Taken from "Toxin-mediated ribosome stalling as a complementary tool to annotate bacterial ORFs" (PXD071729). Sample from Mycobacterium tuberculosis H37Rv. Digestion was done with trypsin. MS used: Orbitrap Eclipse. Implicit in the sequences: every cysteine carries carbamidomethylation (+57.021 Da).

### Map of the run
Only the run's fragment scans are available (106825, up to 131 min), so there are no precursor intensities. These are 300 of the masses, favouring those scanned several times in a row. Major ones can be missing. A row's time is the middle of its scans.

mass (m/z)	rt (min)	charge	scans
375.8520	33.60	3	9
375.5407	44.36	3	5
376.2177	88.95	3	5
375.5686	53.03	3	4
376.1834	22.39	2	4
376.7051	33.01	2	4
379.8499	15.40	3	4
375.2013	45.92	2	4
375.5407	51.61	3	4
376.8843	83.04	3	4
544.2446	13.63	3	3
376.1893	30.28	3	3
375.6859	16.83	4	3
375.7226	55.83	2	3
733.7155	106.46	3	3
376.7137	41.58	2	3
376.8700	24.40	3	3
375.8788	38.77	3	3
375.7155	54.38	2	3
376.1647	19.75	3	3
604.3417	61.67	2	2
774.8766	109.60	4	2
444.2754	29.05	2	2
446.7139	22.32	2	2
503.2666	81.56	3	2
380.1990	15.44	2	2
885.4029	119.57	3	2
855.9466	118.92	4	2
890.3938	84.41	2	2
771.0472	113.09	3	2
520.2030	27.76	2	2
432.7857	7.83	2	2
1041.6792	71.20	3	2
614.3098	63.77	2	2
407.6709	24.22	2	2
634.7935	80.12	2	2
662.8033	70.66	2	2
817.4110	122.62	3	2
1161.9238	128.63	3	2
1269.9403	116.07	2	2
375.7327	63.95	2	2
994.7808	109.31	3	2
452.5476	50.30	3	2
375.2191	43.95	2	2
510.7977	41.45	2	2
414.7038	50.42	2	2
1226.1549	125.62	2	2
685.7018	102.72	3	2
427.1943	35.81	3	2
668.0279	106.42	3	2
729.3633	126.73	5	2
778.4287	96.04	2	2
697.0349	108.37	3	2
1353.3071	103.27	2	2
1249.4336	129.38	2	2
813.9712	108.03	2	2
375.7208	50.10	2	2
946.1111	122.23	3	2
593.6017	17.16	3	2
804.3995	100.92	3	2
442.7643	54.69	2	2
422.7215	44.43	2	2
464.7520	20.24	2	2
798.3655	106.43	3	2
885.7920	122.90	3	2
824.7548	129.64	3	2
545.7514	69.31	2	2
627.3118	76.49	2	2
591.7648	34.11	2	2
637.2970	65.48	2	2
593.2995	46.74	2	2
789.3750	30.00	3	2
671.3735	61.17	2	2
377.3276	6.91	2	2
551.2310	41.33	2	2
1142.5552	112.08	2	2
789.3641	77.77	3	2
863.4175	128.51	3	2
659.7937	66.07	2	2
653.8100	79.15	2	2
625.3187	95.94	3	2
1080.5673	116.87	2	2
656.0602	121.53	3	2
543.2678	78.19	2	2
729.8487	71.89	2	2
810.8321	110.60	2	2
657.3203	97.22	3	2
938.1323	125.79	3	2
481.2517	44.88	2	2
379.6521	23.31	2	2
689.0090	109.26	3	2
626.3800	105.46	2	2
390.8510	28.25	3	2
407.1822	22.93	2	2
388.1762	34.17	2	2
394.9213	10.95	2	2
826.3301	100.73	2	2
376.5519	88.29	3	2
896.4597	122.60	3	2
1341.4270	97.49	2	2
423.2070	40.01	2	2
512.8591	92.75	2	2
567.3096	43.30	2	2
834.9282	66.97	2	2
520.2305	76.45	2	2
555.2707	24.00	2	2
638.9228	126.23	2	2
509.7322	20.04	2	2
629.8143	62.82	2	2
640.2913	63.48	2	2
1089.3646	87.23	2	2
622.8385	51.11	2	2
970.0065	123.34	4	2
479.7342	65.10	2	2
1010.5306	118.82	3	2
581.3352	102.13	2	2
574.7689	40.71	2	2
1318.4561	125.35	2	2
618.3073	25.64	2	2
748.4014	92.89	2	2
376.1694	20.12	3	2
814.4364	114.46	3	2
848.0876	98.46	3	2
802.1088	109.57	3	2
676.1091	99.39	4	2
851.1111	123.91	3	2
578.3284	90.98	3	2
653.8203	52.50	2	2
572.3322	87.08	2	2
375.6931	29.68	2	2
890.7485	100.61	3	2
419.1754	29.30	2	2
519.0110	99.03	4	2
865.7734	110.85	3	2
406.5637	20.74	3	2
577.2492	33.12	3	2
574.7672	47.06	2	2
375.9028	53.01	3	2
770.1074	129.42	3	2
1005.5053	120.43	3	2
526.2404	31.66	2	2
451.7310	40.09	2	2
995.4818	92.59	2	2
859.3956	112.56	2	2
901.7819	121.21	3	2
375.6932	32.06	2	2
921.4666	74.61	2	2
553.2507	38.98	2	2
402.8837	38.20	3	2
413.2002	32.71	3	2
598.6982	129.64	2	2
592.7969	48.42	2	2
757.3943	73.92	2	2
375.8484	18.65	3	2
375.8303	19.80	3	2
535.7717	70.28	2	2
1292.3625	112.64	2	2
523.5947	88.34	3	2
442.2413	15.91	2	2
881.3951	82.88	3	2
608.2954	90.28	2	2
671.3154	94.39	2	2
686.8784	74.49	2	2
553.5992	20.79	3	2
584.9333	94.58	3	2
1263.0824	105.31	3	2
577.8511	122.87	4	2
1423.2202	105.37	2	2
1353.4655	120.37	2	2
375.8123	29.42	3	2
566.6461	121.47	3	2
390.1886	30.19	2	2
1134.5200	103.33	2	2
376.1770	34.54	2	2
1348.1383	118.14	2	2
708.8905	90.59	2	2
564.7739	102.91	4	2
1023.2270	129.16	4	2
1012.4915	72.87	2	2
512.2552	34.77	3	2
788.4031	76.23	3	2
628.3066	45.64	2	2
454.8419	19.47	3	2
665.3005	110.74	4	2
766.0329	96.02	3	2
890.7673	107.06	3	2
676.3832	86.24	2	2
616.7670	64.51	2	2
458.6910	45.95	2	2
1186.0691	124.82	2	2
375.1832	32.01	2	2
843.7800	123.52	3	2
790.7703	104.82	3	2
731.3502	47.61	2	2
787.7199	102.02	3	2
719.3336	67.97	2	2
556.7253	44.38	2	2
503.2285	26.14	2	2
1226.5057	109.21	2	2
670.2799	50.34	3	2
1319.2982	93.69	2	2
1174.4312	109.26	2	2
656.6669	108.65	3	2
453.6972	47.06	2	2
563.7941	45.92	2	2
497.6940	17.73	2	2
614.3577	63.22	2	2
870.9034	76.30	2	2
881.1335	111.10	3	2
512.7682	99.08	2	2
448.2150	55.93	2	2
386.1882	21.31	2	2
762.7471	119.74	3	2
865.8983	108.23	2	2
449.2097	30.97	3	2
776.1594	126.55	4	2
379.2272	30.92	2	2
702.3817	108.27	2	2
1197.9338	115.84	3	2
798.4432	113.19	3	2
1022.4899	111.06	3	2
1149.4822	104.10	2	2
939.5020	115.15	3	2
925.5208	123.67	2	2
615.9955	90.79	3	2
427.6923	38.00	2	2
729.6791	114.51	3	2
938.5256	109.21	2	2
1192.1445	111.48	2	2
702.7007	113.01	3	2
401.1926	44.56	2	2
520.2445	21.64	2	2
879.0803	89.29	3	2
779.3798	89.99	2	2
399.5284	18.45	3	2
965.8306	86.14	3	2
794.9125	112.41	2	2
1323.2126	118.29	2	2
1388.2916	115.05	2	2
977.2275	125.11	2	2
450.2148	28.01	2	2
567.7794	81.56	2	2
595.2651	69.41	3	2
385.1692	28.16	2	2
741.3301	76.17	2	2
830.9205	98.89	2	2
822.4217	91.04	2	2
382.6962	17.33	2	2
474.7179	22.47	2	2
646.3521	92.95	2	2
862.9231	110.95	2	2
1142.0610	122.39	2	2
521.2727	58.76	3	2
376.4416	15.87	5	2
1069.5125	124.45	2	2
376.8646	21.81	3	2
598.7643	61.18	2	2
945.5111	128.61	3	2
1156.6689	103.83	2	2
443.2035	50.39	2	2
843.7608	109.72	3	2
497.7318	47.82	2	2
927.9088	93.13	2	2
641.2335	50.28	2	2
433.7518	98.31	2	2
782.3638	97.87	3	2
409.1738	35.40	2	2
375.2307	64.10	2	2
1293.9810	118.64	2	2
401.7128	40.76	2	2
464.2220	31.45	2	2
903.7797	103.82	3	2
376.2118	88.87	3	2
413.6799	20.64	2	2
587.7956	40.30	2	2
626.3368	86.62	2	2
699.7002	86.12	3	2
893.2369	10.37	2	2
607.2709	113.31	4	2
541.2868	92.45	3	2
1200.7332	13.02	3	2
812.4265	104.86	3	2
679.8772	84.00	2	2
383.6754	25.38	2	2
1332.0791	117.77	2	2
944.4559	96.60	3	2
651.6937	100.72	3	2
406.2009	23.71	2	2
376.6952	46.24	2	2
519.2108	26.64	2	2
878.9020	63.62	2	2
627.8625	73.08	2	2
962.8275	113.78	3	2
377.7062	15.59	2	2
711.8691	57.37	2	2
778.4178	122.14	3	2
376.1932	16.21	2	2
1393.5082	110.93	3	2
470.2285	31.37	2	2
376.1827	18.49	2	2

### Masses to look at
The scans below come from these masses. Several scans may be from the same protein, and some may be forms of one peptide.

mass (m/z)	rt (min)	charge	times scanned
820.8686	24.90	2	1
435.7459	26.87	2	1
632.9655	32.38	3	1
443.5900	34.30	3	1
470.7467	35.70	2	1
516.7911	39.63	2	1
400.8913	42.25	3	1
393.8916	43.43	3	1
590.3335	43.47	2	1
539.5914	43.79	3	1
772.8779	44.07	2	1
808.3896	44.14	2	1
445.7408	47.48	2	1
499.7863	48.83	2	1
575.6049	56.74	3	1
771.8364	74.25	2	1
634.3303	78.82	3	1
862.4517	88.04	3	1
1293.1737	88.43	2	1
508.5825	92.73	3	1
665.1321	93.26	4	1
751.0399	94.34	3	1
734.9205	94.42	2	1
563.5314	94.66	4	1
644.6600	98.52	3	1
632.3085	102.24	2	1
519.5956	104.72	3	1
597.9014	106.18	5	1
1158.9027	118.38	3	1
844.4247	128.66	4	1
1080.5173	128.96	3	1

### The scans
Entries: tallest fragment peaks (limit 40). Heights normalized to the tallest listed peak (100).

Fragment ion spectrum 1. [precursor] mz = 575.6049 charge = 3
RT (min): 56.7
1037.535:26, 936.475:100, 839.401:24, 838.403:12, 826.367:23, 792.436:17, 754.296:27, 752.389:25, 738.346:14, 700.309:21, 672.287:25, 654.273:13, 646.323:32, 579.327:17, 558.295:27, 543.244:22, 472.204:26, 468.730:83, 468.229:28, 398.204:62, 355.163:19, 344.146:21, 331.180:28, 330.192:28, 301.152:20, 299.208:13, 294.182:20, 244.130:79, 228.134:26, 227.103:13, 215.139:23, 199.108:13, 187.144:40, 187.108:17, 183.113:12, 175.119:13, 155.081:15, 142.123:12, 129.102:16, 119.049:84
Proposed sequence: IDDVAAAPEQTTDPGPGA, probability 60% / another sequence or form, probability 40%
From: Pyruvate dehydrogenase E1 component (aceE, P9WIS9), if the peptide is right
Fragment annotation: 244.130 is y3, 301.152 is y4, 344.146 is b3, 398.204 is y5, 826.367 is y9-NH3

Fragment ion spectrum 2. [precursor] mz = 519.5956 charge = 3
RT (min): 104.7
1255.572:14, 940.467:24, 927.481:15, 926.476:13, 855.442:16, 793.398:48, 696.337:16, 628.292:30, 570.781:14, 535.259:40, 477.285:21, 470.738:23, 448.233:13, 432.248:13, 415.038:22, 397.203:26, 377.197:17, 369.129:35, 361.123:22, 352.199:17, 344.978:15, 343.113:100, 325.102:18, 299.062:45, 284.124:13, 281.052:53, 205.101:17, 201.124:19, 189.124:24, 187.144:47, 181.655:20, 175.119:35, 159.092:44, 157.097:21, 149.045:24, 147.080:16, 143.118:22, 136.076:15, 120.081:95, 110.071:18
Proposed sequence: HRLEEGAFEADLGL, probability 90%
From: Dihydrolipoyllysine-residue acetyltransferase component of pyruvate dehydrogenase complex (dlaT, P9WIS7)
Fragment annotation: 110.071 is Imm-H, 120.081 is Imm-F, 189.124 is y2, 397.203 is b7++, 470.738 is b8++, 535.259 is b9++, 570.781 is b10++, 628.292 is b11++, 793.398 is b7, 940.467 is b8, 1255.572 is b11

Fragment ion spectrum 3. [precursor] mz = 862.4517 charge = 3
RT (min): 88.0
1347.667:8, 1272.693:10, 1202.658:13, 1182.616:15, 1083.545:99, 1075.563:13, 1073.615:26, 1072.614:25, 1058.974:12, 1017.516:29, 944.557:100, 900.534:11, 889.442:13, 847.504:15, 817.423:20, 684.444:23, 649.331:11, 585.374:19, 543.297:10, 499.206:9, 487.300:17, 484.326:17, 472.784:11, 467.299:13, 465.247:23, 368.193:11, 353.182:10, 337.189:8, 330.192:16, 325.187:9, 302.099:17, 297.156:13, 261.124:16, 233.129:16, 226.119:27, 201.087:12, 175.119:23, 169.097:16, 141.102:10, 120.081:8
Proposed sequence: AEPAPSPPAAQPAGAAEGAPYVTPLVR, probability 90%
From: Dihydrolipoyllysine-residue acetyltransferase component of pyruvate dehydrogenase complex (dlaT, P9WIS7)
Fragment annotation: 175.119 is y1, 201.087 is b2, 226.119 is internal-PAG, 297.156 is internal-AQP, 337.189 is internal-PPAA, 353.182 is internal-PAPS, 368.193 is internal-PAAQ, 465.247 is internal-PPAAQ, 467.299 is y4-NH3, 472.784 is y8++, 484.326 is y4, 585.374 is y5, 684.444 is y6, 847.504 is y7, 889.442 is b10, 944.557 is y8, 1017.516 is b11, 1072.614 is y10, 1073.615 is y10 isotope, 1272.693 is y12

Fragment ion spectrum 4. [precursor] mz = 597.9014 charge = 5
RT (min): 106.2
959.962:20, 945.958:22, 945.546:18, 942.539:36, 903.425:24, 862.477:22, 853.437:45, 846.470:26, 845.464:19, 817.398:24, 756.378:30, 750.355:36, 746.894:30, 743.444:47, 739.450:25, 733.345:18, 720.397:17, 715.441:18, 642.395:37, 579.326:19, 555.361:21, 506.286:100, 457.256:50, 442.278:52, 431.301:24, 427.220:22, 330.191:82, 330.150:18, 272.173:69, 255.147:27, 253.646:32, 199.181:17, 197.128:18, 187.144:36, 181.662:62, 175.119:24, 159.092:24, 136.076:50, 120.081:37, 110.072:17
Proposed sequence: LTAEQLDGFRQEHSHVGGGLPSYPHPR, probability 60% / another sequence or form, probability 40%
From: Pyruvate dehydrogenase E1 component (aceE, P9WIS9), if the peptide is right
Fragment annotation: 110.072 is Imm-H, 120.081 is Imm-F, 136.076 is Imm-Y, 175.119 is y1, 187.144 is a2, 197.128 is b2-H2O, 253.646 is y4++, 255.147 is y2-NH3, 272.173 is y2, 427.220 is y7++, 506.286 is y4, 756.378 is y6, 853.437 is y7

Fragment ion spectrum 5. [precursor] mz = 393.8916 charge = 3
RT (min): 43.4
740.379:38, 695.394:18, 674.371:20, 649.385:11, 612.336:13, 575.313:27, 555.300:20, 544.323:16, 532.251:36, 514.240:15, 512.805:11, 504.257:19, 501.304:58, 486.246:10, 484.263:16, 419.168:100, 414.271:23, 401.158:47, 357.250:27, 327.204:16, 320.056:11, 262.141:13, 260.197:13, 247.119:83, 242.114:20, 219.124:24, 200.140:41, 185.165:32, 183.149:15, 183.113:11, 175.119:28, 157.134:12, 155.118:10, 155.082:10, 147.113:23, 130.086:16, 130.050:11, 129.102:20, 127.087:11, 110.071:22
Proposed sequence: NLLVGQATHAR, probability 90%
From: GDSL-like esterase Rv1075c (Rv1075c, O53423)
Fragment annotation: 110.071 is Imm-H, 175.119 is y1, 200.140 is a2, 484.263 is y4, 555.300 is y5, 740.379 is y7

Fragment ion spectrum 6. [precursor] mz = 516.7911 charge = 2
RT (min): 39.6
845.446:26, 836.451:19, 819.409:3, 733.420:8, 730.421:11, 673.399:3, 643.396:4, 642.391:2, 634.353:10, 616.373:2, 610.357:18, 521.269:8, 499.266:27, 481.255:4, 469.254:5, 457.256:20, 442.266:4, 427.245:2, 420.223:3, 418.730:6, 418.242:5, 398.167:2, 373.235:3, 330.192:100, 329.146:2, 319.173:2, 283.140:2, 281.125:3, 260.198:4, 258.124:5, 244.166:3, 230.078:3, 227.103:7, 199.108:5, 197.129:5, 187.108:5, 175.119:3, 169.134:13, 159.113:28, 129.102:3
Proposed sequence: PVPEPAPTPK, probability 60% / another sequence or form, probability 40%
From: Dihydrolipoyllysine-residue acetyltransferase component of pyruvate dehydrogenase complex (dlaT, P9WIS7), if the peptide is right
Fragment annotation: 129.102 is y1-H2O, 169.134 is a2, 197.129 is b2, 244.166 is y2, 418.730 is y8++, 442.266 is y4, 610.357 is y6, 836.451 is y8

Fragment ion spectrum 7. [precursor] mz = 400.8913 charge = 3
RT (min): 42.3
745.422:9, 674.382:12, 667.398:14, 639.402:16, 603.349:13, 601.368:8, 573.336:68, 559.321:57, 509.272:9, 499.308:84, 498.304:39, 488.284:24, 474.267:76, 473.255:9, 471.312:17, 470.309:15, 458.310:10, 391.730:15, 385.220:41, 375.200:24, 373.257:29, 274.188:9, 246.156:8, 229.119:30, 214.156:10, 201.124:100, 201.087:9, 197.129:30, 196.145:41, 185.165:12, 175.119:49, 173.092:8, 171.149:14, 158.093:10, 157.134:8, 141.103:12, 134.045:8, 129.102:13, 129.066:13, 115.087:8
Proposed sequence: QDVLAAAEQKK, probability 90%
From: Dihydrolipoyllysine-residue acetyltransferase component of pyruvate dehydrogenase complex (dlaT, P9WIS7)
Fragment annotation: 129.102 is y1-H2O, 509.272 is b5-H2O, 603.349 is y5, 674.382 is y6, 745.422 is y7

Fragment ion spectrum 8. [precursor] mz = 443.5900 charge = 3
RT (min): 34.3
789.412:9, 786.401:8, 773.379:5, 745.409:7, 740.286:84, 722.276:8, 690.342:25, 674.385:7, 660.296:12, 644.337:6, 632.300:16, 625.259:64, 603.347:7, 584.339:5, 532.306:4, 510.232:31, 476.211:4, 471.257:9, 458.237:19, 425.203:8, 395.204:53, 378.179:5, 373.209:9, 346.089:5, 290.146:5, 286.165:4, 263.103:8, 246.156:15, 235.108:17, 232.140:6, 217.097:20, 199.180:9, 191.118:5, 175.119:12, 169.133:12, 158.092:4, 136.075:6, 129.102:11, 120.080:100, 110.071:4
Against scan 7, this peptide measures about 128.10 Da heavier. Shared peaks include that scan's y5, y6 and y7.
Proposed sequence: KQDVLAAAEQKK, probability 90%
From: Dihydrolipoyllysine-residue acetyltransferase component of pyruvate dehydrogenase complex (dlaT, P9WIS7)
Fragment annotation: 120.080 is b2-H2O++, 129.102 is y1-H2O, 373.209 is y7++, 471.257 is b4, 532.306 is y4, 584.339 is b5, 603.347 is y5, 674.385 is y6, 745.409 is y7
Probable second peptide in the scan: FDDDYGR, charge 2, m/z 444.18; its peaks: 175.119 is y1, 232.140 is y2, 263.103 is b2, 395.204 is y3, 510.232 is y4, 625.259 is y5, 740.286 is y6

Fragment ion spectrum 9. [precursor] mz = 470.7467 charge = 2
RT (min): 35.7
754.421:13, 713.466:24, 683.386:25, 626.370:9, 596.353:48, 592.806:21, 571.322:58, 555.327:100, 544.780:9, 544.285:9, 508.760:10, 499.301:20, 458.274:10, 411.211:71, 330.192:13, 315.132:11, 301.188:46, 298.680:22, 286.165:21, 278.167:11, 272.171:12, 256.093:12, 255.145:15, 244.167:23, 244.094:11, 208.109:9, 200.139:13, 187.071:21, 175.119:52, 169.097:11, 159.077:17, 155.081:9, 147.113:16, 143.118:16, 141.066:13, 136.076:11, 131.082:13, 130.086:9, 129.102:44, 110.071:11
Proposed sequence: ADAGAPSVPR, probability 99%
From: Adenine DNA glycosylase (mutY, P9WQ09)
Fragment annotation: 159.077 is a2, 175.119 is y1, 187.071 is b2, 244.094 is internal-DAG, 255.145 is y2-NH3, 272.171 is y2, 278.167 is y5++, 315.132 is b4, 458.274 is y4, 555.327 is y5, 626.370 is y6, 683.386 is y7, 754.421 is y8

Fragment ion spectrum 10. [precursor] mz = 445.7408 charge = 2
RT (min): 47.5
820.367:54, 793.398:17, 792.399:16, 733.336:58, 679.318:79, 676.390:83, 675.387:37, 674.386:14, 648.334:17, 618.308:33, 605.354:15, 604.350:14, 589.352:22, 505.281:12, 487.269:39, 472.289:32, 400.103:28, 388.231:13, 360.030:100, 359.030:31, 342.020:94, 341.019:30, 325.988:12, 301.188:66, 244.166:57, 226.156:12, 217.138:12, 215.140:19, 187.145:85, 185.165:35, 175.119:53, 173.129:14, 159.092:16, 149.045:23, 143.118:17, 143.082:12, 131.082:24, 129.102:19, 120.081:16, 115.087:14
Proposed sequence: AAEFPVTR, probability 90%
From: Adenine DNA glycosylase (mutY, P9WQ09)
Fragment annotation: 115.087 is a2, 120.081 is Imm-F, 143.082 is b2, 175.119 is y1, 472.289 is y4
Probable second peptide in the scan: ASDMWGPK, charge 2, m/z 446.21; its peaks: 244.166 is y2, 301.188 is y3, 487.269 is y4, 618.308 is y5, 733.336 is y6, 820.367 is y7

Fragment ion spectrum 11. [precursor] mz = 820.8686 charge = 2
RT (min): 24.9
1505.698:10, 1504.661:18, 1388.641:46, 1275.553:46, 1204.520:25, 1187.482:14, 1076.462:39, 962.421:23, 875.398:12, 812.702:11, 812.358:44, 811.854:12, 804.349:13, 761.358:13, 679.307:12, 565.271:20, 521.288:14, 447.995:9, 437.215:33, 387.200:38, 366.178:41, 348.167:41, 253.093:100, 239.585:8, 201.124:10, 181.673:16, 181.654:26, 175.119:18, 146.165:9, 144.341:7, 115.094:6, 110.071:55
Proposed sequence: HDLAQNSNSASEPDR, probability 99%
From: Pyruvate dehydrogenase E1 component (aceE, P9WIS9)
Fragment annotation: 110.071 is Imm-H, 175.119 is y1, 253.093 is b2, 348.167 is b3-H2O, 366.178 is b3, 387.200 is y3, 437.215 is b4, 565.271 is b5, 811.854 is parent-H2O++, 812.358 is parent-NH3++, 962.421 is y9, 1076.462 is y10, 1187.482 is y11-NH3, 1204.520 is y11, 1275.553 is y12, 1388.641 is y13

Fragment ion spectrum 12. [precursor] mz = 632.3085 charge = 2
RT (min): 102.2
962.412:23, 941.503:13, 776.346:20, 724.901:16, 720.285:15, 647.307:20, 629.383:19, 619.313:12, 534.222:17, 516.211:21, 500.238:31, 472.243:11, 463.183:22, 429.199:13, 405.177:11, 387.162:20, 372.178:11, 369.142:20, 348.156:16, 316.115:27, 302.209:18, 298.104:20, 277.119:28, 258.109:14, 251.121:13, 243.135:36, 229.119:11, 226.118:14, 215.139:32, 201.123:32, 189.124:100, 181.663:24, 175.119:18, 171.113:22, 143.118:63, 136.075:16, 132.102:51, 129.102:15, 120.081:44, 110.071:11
Against scan 2, this peptide measures about 293.16 Da lighter. Recurring here: that scan's y2. Shifted by that mass: scan 2's b7 to 500.238 (b5 here), b8 to 647.307 (b6 here), b11 to 962.412 (b9 here).
Proposed sequence: LEEGAFEADLGL, probability 99%
From: Dihydrolipoyllysine-residue acetyltransferase component of pyruvate dehydrogenase complex (dlaT, P9WIS7)
Fragment annotation: 120.081 is Imm-F, 132.102 is y1, 171.113 is y2-H2O, 189.124 is y2, 201.123 is internal-DL-CO, 215.139 is a2, 229.119 is internal-DL, 243.135 is b2, 258.109 is internal-EGA, 277.119 is internal-FE, 298.104 is internal-EEG-H2O, 302.209 is y3, 316.115 is internal-EEG, 348.156 is internal-AFE, 372.178 is b3, 405.177 is internal-EGAF, 429.199 is b4, 463.183 is internal-FEAD, 472.243 is a5, 500.238 is b5, 619.313 is a6, 647.307 is b6, 776.346 is b7, 962.412 is b9

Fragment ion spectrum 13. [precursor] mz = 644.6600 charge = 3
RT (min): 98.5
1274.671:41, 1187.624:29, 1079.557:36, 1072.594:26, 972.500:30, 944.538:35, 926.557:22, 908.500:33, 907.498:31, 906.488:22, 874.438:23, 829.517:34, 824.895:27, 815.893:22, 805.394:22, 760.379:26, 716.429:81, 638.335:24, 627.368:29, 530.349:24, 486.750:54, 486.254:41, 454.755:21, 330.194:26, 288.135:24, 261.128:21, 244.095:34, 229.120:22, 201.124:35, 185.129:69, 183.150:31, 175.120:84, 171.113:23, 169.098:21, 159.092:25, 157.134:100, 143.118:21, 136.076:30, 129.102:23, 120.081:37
Proposed sequence: ALVENMSDQDIWNLKR, probability 99%
From: Pyruvate dehydrogenase E1 component (aceE, P9WIS9)
Fragment annotation: 157.134 is a2, 159.092 is Imm-W, 175.120 is y1, 185.129 is b2, 201.124 is internal-VE-CO, 229.120 is internal-VE, 244.095 is internal-EN, 530.349 is y4, 716.429 is y5, 760.379 is y12++, 815.893 is y13-H2O++, 824.895 is y13++, 829.517 is y6, 874.438 is y14++, 944.538 is y7, 1072.594 is y8, 1187.624 is y9, 1274.671 is y10

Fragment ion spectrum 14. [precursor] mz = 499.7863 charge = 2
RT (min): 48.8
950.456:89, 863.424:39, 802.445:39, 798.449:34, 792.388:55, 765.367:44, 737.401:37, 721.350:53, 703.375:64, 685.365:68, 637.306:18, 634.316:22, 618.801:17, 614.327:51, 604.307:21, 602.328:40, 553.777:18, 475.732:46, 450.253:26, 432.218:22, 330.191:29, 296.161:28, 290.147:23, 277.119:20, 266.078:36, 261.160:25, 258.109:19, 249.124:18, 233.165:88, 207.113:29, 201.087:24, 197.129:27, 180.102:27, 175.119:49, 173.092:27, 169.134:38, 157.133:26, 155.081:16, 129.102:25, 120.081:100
Proposed sequence: VPVVDTNVR, probability 99%
From: Adenine DNA glycosylase (mutY, P9WQ09)
Fragment annotation: 169.134 is a2, 175.119 is y1, 197.129 is b2, 450.253 is y8++, 604.307 is y5, 685.365 is y6-H2O, 703.375 is y6, 802.445 is y7
Probable second peptide in the scan: LFEGVSAASSKEDR, charge 3, m/z 499.25; its peaks: 261.160 is b2, 290.147 is y2, 634.316 is y5, 721.350 is y6, 792.388 is y7, 863.424 is y8, 950.456 is y9

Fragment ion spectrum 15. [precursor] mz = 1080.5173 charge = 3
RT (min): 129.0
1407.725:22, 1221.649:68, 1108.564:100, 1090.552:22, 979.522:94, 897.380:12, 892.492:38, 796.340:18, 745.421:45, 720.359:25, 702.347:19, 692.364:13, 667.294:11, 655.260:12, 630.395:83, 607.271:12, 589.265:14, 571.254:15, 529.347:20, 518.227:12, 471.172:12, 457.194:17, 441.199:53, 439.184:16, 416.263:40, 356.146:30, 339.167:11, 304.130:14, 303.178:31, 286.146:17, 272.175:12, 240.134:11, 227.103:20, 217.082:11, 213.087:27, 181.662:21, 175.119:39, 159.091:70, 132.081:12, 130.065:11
Proposed sequence: EGVASYLPDIDPEETSEWLESFDTLLQR, probability 90%
From: Pyruvate dehydrogenase E1 component (aceE, P9WIS9)
Fragment annotation: 159.091 is Imm-W, 175.119 is y1, 213.087 is internal-PD, 217.082 is internal-SE, 227.103 is internal-PE, 303.178 is y2, 339.167 is b4-H2O, 356.146 is internal-PEE, 416.263 is y3, 441.199 is internal-PDID, 457.194 is internal-PEET, 471.172 is internal-DPEE, 529.347 is y4, 589.265 is b6-H2O, 607.271 is b6, 630.395 is y5, 667.294 is internal-PDIDPE, 692.364 is a7, 702.347 is b7-H2O, 720.359 is b7, 745.421 is y6, 892.492 is y7, 979.522 is y8, 1090.552 is y9-H2O, 1108.564 is y9, 1221.649 is y10, 1407.725 is y11

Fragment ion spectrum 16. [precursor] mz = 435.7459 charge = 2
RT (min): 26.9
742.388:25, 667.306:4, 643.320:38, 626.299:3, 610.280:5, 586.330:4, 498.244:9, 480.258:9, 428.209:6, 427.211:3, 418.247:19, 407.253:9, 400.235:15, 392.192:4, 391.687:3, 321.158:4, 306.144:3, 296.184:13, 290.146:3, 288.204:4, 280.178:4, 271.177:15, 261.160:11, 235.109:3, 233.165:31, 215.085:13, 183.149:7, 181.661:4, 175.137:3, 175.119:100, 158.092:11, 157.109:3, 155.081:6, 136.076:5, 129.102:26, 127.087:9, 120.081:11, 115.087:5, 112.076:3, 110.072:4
Proposed sequence: KVYAAYR, probability 99%
From: Pyruvate dehydrogenase E1 component (aceE, P9WIS9)
Fragment annotation: 136.076 is Imm-Y, 157.109 is y1-H2O, 158.092 is y1-NH3, 175.119 is y1, 235.109 is internal-YA, 306.144 is internal-YAA, 321.158 is y2-NH3, 392.192 is y3-NH3, 480.258 is y4, 626.299 is y5-NH3, 643.320 is y5, 742.388 is y6

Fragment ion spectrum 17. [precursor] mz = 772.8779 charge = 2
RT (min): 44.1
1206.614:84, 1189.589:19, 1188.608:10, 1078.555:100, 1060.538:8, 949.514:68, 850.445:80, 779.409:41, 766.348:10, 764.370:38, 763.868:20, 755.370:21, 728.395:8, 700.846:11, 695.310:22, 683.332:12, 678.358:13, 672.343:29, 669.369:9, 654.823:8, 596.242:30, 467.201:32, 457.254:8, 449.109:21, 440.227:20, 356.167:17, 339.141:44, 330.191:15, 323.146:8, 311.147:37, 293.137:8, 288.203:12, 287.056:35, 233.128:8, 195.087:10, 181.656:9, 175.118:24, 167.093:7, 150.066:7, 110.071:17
Proposed sequence: GSGHQEVATTMATVR, probability 99%
From: Pyruvate dehydrogenase E1 component (aceE, P9WIS9)
Fragment annotation: 110.071 is Imm-H, 167.093 is internal-GH-CO, 175.118 is y1, 195.087 is internal-GH, 311.147 is a4, 323.146 is internal-GHQ, 339.141 is b4, 467.201 is b5, 596.242 is b6, 672.343 is y12++, 678.358 is y6, 695.310 is b7, 700.846 is y13++, 763.868 is parent-H2O++, 764.370 is parent-NH3++, 766.348 is b8, 779.409 is y7, 850.445 is y8, 949.514 is y9, 1060.538 is y10-H2O, 1078.555 is y10, 1188.608 is y11-H2O, 1189.589 is y11-NH3, 1206.614 is y11

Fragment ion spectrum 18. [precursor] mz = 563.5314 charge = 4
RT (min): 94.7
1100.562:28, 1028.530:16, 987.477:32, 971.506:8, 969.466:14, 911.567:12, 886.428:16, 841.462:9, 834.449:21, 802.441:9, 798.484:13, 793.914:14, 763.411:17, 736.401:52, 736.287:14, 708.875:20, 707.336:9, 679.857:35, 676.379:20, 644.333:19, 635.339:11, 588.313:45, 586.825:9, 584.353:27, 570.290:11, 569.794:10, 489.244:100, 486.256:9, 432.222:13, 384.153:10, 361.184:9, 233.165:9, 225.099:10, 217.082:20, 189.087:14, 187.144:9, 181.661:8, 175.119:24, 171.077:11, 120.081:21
Proposed sequence: SHPGGGDQVFIQGHASPGIYAR, probability 90%
From: Pyruvate dehydrogenase E1 component (aceE, P9WIS9)
Fragment annotation: 120.081 is Imm-F, 175.119 is y1, 225.099 is b2, 384.153 is internal-PGGGD, 486.256 is y9++, 569.794 is y11-H2O++, 570.290 is y11-H2O++ isotope, 635.339 is y12++, 676.379 is y6, 708.875 is y13++, 763.411 is y7, 834.449 is y8, 971.506 is y9, 1028.530 is y10
Probable second peptide in the scan: TDLADRVDTLVGAGER, charge 3, m/z 563.29; its peaks: 217.082 is b2, 361.184 is y3, 432.222 is y4, 489.244 is y5, 588.313 is y6, 802.441 is y8, 886.428 is b8, 987.477 is b9, 1100.562 is b10

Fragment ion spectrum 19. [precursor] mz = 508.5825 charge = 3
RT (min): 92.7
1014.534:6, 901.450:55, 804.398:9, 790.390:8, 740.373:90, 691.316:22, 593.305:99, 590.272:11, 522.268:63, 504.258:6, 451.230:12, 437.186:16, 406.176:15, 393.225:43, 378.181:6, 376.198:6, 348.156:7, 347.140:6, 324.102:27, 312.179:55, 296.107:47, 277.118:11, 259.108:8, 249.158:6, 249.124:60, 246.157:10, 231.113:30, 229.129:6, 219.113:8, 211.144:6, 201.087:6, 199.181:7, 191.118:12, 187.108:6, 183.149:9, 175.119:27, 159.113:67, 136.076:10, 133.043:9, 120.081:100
Proposed sequence: SVCYLPLTYDHR, probability 99%
From: Dihydrolipoyllysine-residue acetyltransferase component of pyruvate dehydrogenase complex (dlaT, P9WIS7)
Fragment annotation: 133.043 is Imm-C(cam), 136.076 is Imm-Y, 159.113 is a2, 175.119 is y1, 187.108 is b2, 312.179 is y2, 347.140 is b3, 437.186 is internal-CYL, 451.230 is y7++, 590.272 is y4, 691.316 is y5, 804.398 is y6, 901.450 is y7, 1014.534 is y8
Probable second peptide in the scan: EFFAEFAR, charge 2, m/z 508.75; its peaks: 246.157 is y2, 277.118 is b2, 393.225 is y3, 522.268 is y4, 593.305 is y5, 740.373 is y6

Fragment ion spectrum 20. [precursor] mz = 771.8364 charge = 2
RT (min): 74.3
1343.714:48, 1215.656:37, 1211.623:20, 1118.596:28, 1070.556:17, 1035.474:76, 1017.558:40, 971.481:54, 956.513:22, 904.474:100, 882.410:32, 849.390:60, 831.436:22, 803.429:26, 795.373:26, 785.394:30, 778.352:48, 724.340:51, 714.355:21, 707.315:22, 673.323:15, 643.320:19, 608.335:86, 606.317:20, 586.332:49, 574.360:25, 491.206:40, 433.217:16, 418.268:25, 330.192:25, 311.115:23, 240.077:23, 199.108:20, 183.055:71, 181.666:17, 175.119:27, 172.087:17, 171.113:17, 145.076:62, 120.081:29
Proposed sequence: TGDSFWAAADQM[Oxidation]AR, probability 90%
From: Pyruvate dehydrogenase E1 component (aceE, P9WIS9)
Fragment annotation: 120.081 is Imm-F, 175.119 is y1, 643.320 is y6-CH4SO, 707.315 is y6, 714.355 is y7-CH4SO, 778.352 is y7, 785.394 is y8-CH4SO, 849.390 is y8, 1035.474 is y9

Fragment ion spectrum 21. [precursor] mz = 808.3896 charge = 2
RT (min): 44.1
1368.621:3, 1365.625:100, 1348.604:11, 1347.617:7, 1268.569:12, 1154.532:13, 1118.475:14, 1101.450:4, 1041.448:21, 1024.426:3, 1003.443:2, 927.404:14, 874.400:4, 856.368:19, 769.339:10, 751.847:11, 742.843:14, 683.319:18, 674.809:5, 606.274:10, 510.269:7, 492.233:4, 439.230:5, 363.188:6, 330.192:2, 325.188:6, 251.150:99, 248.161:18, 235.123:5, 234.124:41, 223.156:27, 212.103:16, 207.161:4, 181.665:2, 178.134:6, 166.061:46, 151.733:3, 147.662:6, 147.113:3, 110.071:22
Proposed sequence: IHPNINASYNEDTK, probability 99%
From: Dihydrolipoyllysine-residue acetyltransferase component of pyruvate dehydrogenase complex (dlaT, P9WIS7)
Fragment annotation: 110.071 is Imm-H, 147.113 is y1, 212.103 is internal-PN, 223.156 is a2, 248.161 is y2, 251.150 is b2, 325.188 is internal-PNI, 330.192 is b3-H2O, 363.188 is y3, 439.230 is internal-PNIN, 492.233 is y4, 510.269 is internal-PNINA, 606.274 is y5, 674.809 is y12-NH3++, 683.319 is y12++, 742.843 is y13-H2O++, 751.847 is y13++, 769.339 is y6, 856.368 is y7, 927.404 is y8, 1024.426 is y9-NH3, 1041.448 is y9, 1154.532 is y10, 1268.569 is y11, 1347.617 is y12-H2O, 1348.604 is y12-NH3, 1365.625 is y12, 1368.621 is b12

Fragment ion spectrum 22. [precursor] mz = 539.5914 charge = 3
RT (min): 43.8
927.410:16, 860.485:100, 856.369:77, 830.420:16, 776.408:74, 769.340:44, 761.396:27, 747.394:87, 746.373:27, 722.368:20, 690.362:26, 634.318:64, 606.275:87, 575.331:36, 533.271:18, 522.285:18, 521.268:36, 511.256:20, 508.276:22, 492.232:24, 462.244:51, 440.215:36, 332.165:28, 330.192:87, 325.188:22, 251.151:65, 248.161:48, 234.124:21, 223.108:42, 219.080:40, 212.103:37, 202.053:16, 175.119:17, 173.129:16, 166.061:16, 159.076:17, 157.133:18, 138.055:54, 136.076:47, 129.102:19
Relative to scan 21, the neutral mass is about 0.99 Da heavier. Shared peaks include scan 21's b2, y2, y4, y5, y6, y7 and y8.
Proposed sequence: IHPNIN[Deamidated]ASYNEDTK, probability 98%
From: Dihydrolipoyllysine-residue acetyltransferase component of pyruvate dehydrogenase complex (dlaT, P9WIS7)
Fragment annotation: 129.102 is y1-H2O, 136.076 is Imm-Y, 159.076 is internal-AS, 212.103 is internal-PN, 248.161 is y2, 251.151 is b2, 325.188 is internal-PNI, 330.192 is b3-H2O, 440.215 is internal-PNIN[Deamidated], 462.244 is b4, 492.232 is y4, 511.256 is internal-PNIN[Deamidated]A, 575.331 is b5, 606.275 is y5, 690.362 is b6, 761.396 is b7, 769.340 is y6, 830.420 is b8-H2O, 856.369 is y7, 927.410 is y8

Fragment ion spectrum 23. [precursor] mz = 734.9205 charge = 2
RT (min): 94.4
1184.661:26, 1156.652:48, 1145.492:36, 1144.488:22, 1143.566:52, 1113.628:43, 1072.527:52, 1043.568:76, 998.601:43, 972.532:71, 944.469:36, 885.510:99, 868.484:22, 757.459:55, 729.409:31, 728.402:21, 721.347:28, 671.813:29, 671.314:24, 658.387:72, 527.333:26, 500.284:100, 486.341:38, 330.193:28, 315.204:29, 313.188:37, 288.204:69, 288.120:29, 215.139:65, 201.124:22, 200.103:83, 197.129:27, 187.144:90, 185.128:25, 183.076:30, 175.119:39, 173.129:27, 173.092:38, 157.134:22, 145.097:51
Proposed sequence: AQILASGVAMPAALR, probability 99%
From: Pyruvate dehydrogenase E1 component (aceE, P9WIS9)
Fragment annotation: 175.119 is y1, 183.076 is b2-NH3, 200.103 is b2, 288.204 is y2, 313.188 is b3, 527.333 is y5, 729.409 is y7, 972.532 is y10, 1043.568 is y11, 1156.652 is y12
Probable second peptide in the scan: LATADIQVGDVLVR, charge 2, m/z 735.42; its peaks: 185.128 is b2, 486.341 is y4, 658.387 is y6, 757.459 is y7, 998.601 is y9, 1113.628 is y10, 1184.661 is y11

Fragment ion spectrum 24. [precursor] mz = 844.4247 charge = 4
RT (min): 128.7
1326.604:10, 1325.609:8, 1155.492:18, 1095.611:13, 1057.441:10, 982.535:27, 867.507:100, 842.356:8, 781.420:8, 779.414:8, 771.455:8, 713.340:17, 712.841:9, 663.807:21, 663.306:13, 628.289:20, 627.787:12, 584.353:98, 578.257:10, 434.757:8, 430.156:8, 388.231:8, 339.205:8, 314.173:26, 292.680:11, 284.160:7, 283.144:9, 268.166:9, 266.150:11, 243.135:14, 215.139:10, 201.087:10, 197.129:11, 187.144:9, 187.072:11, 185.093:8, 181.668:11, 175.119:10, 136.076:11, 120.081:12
Proposed sequence: YFNTDAESQVVAVLEALAGDGEIDPSVPVAAAR, probability 90%
From: Pyruvate dehydrogenase E1 component (aceE, P9WIS9)
Fragment annotation: 120.081 is Imm-F, 136.076 is Imm-Y, 175.119 is y1, 185.093 is internal-PS, 187.072 is internal-DA, 197.129 is internal-VP, 201.087 is internal-AE, 215.139 is internal-LE-CO, 243.135 is internal-LE, 266.150 is internal-PSV-H2O, 268.166 is internal-PVA, 283.144 is a2, 284.160 is internal-PSV, 292.680 is y6++, 314.173 is internal-LEA, 339.205 is internal-PVAA, 388.231 is y4, 584.353 is y6, 867.507 is y9, 982.535 is y10, 1095.611 is y11, 1155.492 is b10, 1325.609 is b12, 1326.604 is b12 isotope

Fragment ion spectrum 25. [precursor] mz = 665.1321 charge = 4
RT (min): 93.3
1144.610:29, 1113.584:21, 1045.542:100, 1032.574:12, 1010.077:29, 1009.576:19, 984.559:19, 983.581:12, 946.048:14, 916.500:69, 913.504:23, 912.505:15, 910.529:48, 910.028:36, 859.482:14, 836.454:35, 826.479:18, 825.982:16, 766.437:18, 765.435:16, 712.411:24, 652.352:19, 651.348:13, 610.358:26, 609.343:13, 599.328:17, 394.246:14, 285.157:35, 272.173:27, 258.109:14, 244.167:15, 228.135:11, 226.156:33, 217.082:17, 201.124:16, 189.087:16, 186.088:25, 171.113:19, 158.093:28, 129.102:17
Proposed sequence: IGVAADIGAAPAPKPAPKPVPEPAPTPK, probability 90%
From: Dihydrolipoyllysine-residue acetyltransferase component of pyruvate dehydrogenase complex (dlaT, P9WIS7)
Fragment annotation: 129.102 is y1-H2O, 171.113 is b2, 226.156 is y2-H2O, 228.135 is internal-GVA, 244.167 is y2, 258.109 is internal-AAD, 394.246 is b5-H2O, 610.358 is y6, 825.982 is y16++, 826.479 is y16++ isotope, 836.454 is y8, 910.028 is y18++, 910.529 is y18++ isotope, 1009.576 is y21++, 1010.077 is y21++ isotope, 1032.574 is y10
Probable second peptide in the scan: NAVEGFLNNVPR, charge 2, m/z 665.35; its peaks: 186.088 is b2, 272.173 is y2, 285.157 is b3, 599.328 is y5, 712.411 is y6, 859.482 is y7, 916.500 is y8, 1045.542 is y9, 1144.610 is y10

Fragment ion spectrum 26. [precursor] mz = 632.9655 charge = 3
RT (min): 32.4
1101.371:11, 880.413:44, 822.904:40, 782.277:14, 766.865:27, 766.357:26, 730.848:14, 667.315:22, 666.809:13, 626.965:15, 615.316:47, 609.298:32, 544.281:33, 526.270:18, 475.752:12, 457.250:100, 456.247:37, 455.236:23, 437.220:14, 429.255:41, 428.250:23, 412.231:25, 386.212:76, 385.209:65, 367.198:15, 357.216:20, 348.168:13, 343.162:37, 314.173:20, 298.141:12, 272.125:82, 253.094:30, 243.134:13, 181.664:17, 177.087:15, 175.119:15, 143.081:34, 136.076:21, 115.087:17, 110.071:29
Compared with scan 11, this peptide measures about 256.15 Da heavier. The peaks in common include scan 11's b2, b4 and y1.
Proposed sequence: HDLAQN[Deamidated]SNSASEPDRVR, probability 95%
From: Pyruvate dehydrogenase E1 component (aceE, P9WIS9)
Fragment annotation: 110.071 is Imm-H, 175.119 is y1, 253.094 is b2, 348.168 is b3-H2O, 386.212 is y6++, 437.220 is b4, 456.247 is y8-H2O++, 609.298 is y11++, 626.965 is parent-H2O+++, 666.809 is y12++, 730.848 is y13++, 766.357 is y14++, 766.865 is y14++ isotope, 822.904 is y15++, 880.413 is y16++

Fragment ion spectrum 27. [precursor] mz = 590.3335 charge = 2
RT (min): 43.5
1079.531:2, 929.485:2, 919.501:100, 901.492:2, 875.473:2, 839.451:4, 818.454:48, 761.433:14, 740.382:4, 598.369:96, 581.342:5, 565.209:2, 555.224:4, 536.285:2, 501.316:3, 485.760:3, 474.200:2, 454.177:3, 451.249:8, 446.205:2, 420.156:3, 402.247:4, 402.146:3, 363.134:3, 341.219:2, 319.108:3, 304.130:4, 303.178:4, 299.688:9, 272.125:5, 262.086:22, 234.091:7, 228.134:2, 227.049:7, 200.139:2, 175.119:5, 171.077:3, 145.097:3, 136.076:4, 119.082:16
Proposed sequence: NLLVGQATHAR, probability 90%
From: GDSL-like esterase Rv1075c (Rv1075c, O53423)
Fragment annotation: 175.119 is y1, 200.139 is a2, 228.134 is b2, 341.219 is b3, 740.382 is y7, 839.451 is y8
Probable second peptide in the scan: TCTGYPVVQR, charge 2, m/z 590.79; its peaks: 262.086 is b2, 303.178 is y2, 363.134 is b3, 402.247 is y3, 420.156 is b4, 501.316 is y4, 598.369 is y5, 761.433 is y6, 818.454 is y7, 919.501 is y8, 1079.531 is y9

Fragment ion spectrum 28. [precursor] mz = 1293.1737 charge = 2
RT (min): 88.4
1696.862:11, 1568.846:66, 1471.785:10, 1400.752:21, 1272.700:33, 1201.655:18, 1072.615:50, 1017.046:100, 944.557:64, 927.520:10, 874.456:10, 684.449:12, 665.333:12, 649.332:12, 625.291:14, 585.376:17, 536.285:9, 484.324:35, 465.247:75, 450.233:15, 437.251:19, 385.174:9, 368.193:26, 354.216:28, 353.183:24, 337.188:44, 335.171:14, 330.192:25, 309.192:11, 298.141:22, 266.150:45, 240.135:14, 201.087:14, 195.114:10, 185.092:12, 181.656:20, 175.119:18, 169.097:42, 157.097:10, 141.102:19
Same neutral mass as scan 3, at another charge and at about the same time. Recurring here: that scan's b2, y1, y4, y5, y6, y8, y10 and y12.
Proposed sequence: AEPAPSPPAAQPAGAAEGAPYVTPLVR, probability 99%
From: Dihydrolipoyllysine-residue acetyltransferase component of pyruvate dehydrogenase complex (dlaT, P9WIS7)
Fragment annotation: 141.102 is internal-PA-CO, 157.097 is internal-PS-CO, 169.097 is internal-PA, 175.119 is y1, 185.092 is internal-PS, 195.114 is internal-PP, 201.087 is b2, 240.135 is internal-PAA, 266.150 is internal-PAP, 298.141 is b3, 337.188 is internal-PPAA, 353.183 is internal-PAPS, 368.193 is internal-PAAQ, 450.233 is internal-PAPSP, 465.247 is internal-PPAAQ, 484.324 is y4, 536.285 is internal-PAAQPA, 585.376 is y5, 684.449 is y6, 927.520 is y8-NH3, 944.557 is y8, 1017.046 is y21++, 1072.615 is y10, 1201.655 is y11, 1272.700 is y12, 1400.752 is y14, 1471.785 is y15, 1568.846 is y16

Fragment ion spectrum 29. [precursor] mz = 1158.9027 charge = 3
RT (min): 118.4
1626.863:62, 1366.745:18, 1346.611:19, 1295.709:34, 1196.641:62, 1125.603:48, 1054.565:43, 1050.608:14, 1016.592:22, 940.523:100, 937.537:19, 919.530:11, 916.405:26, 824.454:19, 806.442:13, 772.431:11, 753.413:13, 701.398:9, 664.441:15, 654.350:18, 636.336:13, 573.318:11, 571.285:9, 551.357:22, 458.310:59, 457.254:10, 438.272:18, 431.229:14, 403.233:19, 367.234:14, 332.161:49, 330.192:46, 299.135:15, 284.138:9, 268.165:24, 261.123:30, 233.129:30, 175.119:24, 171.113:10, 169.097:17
Proposed sequence: VAIPALTSTDYVNTIPTELEPWFPGDEDVER, probability 60% / another sequence or form, probability 40%
From: Pyruvate dehydrogenase E1 component (aceE, P9WIS9), if the peptide is right
Fragment annotation: 171.113 is b2, 175.119 is y1, 403.233 is y3, 916.405 is y8, 1346.611 is y11

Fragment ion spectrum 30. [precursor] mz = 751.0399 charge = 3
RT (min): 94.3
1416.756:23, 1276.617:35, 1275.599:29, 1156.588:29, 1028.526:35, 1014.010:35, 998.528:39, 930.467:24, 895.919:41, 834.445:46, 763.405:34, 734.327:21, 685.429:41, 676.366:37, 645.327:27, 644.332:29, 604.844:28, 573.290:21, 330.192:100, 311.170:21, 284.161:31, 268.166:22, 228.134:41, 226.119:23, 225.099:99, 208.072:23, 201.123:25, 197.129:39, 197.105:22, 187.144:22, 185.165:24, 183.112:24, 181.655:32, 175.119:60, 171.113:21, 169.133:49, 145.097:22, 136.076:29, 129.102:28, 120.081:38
The same neutral mass as scan 18, in a different charge state and at about the same time. The peaks in common include that scan's b2, y1, y7, y8 and y10.
Proposed sequence: SHPGGGDQVFIQGHASPGIYAR, probability 90%
From: Pyruvate dehydrogenase E1 component (aceE, P9WIS9)
Fragment annotation: 120.081 is Imm-F, 136.076 is Imm-Y, 175.119 is y1, 197.105 is a2, 225.099 is b2, 268.166 is internal-PGI, 763.405 is y7, 834.445 is y8, 1014.010 is y20++, 1028.526 is y10, 1156.588 is y11, 1416.756 is y13

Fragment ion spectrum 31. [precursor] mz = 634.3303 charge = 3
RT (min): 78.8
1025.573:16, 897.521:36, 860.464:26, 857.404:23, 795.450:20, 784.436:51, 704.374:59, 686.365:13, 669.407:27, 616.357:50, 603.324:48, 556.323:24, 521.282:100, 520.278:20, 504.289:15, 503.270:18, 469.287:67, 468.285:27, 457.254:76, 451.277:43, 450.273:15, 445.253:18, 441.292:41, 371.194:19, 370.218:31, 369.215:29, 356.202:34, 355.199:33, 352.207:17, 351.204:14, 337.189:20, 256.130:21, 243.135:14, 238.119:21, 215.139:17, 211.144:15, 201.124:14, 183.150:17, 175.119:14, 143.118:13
Proposed sequence: LASENNIDLAGVTGTGVGGR, probability 90%
From: Dihydrolipoyllysine-residue acetyltransferase component of pyruvate dehydrogenase complex (dlaT, P9WIS7)
Fragment annotation: 175.119 is y1, 445.253 is y5, 603.324 is y7, 686.365 is y8-H2O, 704.374 is y8, 857.404 is b8, 860.464 is y10
Probable second peptide in the scan: LEQLDLVPANR, charge 2, m/z 634.35; its peaks: 243.135 is b2, 371.194 is b3, 457.254 is y4, 556.323 is y5, 669.407 is y6, 784.436 is y7, 897.521 is y8, 1025.573 is y9

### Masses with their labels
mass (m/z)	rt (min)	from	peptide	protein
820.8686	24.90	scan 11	HDLAQNSNSASEPDR	aceE
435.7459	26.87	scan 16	KVYAAYR	aceE
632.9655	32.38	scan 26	HDLAQN[Deamidated]SNSASEPDRVR	aceE
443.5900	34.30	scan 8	KQDVLAAAEQKK	dlaT
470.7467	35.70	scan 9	ADAGAPSVPR	mutY
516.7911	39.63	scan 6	PVPEPAPTPK (uncertain)	dlaT, if the peptide is right
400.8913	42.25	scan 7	QDVLAAAEQKK	dlaT
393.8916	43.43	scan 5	NLLVGQATHAR	Rv1075c
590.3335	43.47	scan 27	NLLVGQATHAR	Rv1075c
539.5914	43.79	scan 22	IHPNIN[Deamidated]ASYNEDTK	dlaT
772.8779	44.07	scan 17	GSGHQEVATTMATVR	aceE
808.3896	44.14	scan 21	IHPNINASYNEDTK	dlaT
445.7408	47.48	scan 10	AAEFPVTR	mutY
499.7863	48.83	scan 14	VPVVDTNVR	mutY
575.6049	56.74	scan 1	IDDVAAAPEQTTDPGPGA (uncertain)	aceE, if the peptide is right
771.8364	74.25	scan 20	TGDSFWAAADQM[Oxidation]AR	aceE
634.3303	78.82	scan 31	LASENNIDLAGVTGTGVGGR	dlaT
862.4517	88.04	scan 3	AEPAPSPPAAQPAGAAEGAPYVTPLVR	dlaT
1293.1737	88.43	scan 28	AEPAPSPPAAQPAGAAEGAPYVTPLVR	dlaT
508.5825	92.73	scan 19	SVCYLPLTYDHR	dlaT
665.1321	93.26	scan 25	IGVAADIGAAPAPKPAPKPVPEPAPTPK	dlaT
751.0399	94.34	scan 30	SHPGGGDQVFIQGHASPGIYAR	aceE
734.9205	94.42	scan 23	AQILASGVAMPAALR	aceE
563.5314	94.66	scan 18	SHPGGGDQVFIQGHASPGIYAR	aceE
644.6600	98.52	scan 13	ALVENMSDQDIWNLKR	aceE
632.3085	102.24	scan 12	LEEGAFEADLGL	dlaT
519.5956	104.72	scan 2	HRLEEGAFEADLGL	dlaT
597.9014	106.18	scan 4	LTAEQLDGFRQEHSHVGGGLPSYPHPR (uncertain)	aceE, if the peptide is right
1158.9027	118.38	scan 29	VAIPALTSTDYVNTIPTELEPWFPGDEDVER (uncertain)	aceE, if the peptide is right
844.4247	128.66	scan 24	YFNTDAESQVVAVLEALAGDGEIDPSVPVAAAR	aceE
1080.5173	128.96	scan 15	EGVASYLPDIDPEETSEWLESFDTLLQR	aceE

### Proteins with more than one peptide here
- Scans 2, 3, 7, 8, 12, 19, 21, 22, 25, 28 and 31: 9 peptides of Dihydrolipoyllysine-residue acetyltransferase component of pyruvate dehydrogenase complex (dlaT, P9WIS7). These scans cover residues 195-249, 251-270, 273-284, 388-401, 513-524 and 540-553 of its 553 residues. Scan 6 may belong here too.
- Scans 9, 10 and 14: 3 peptides of Adenine DNA glycosylase (mutY, P9WQ09). These scans cover residues 145-153, 164-173 and 255-262 of its 304 residues.
- Scans 11, 13, 15, 16, 17, 18, 20, 23, 24, 26 and 30: 10 peptides of Pyruvate dehydrogenase E1 component (aceE, P9WIS9). These scans cover residues 8-24, 28-55, 157-178, 376-391, 398-404, 520-534, 641-654, 762-776 and 877-909 of its 930 residues. Scans 1, 4 and 29 may belong here too.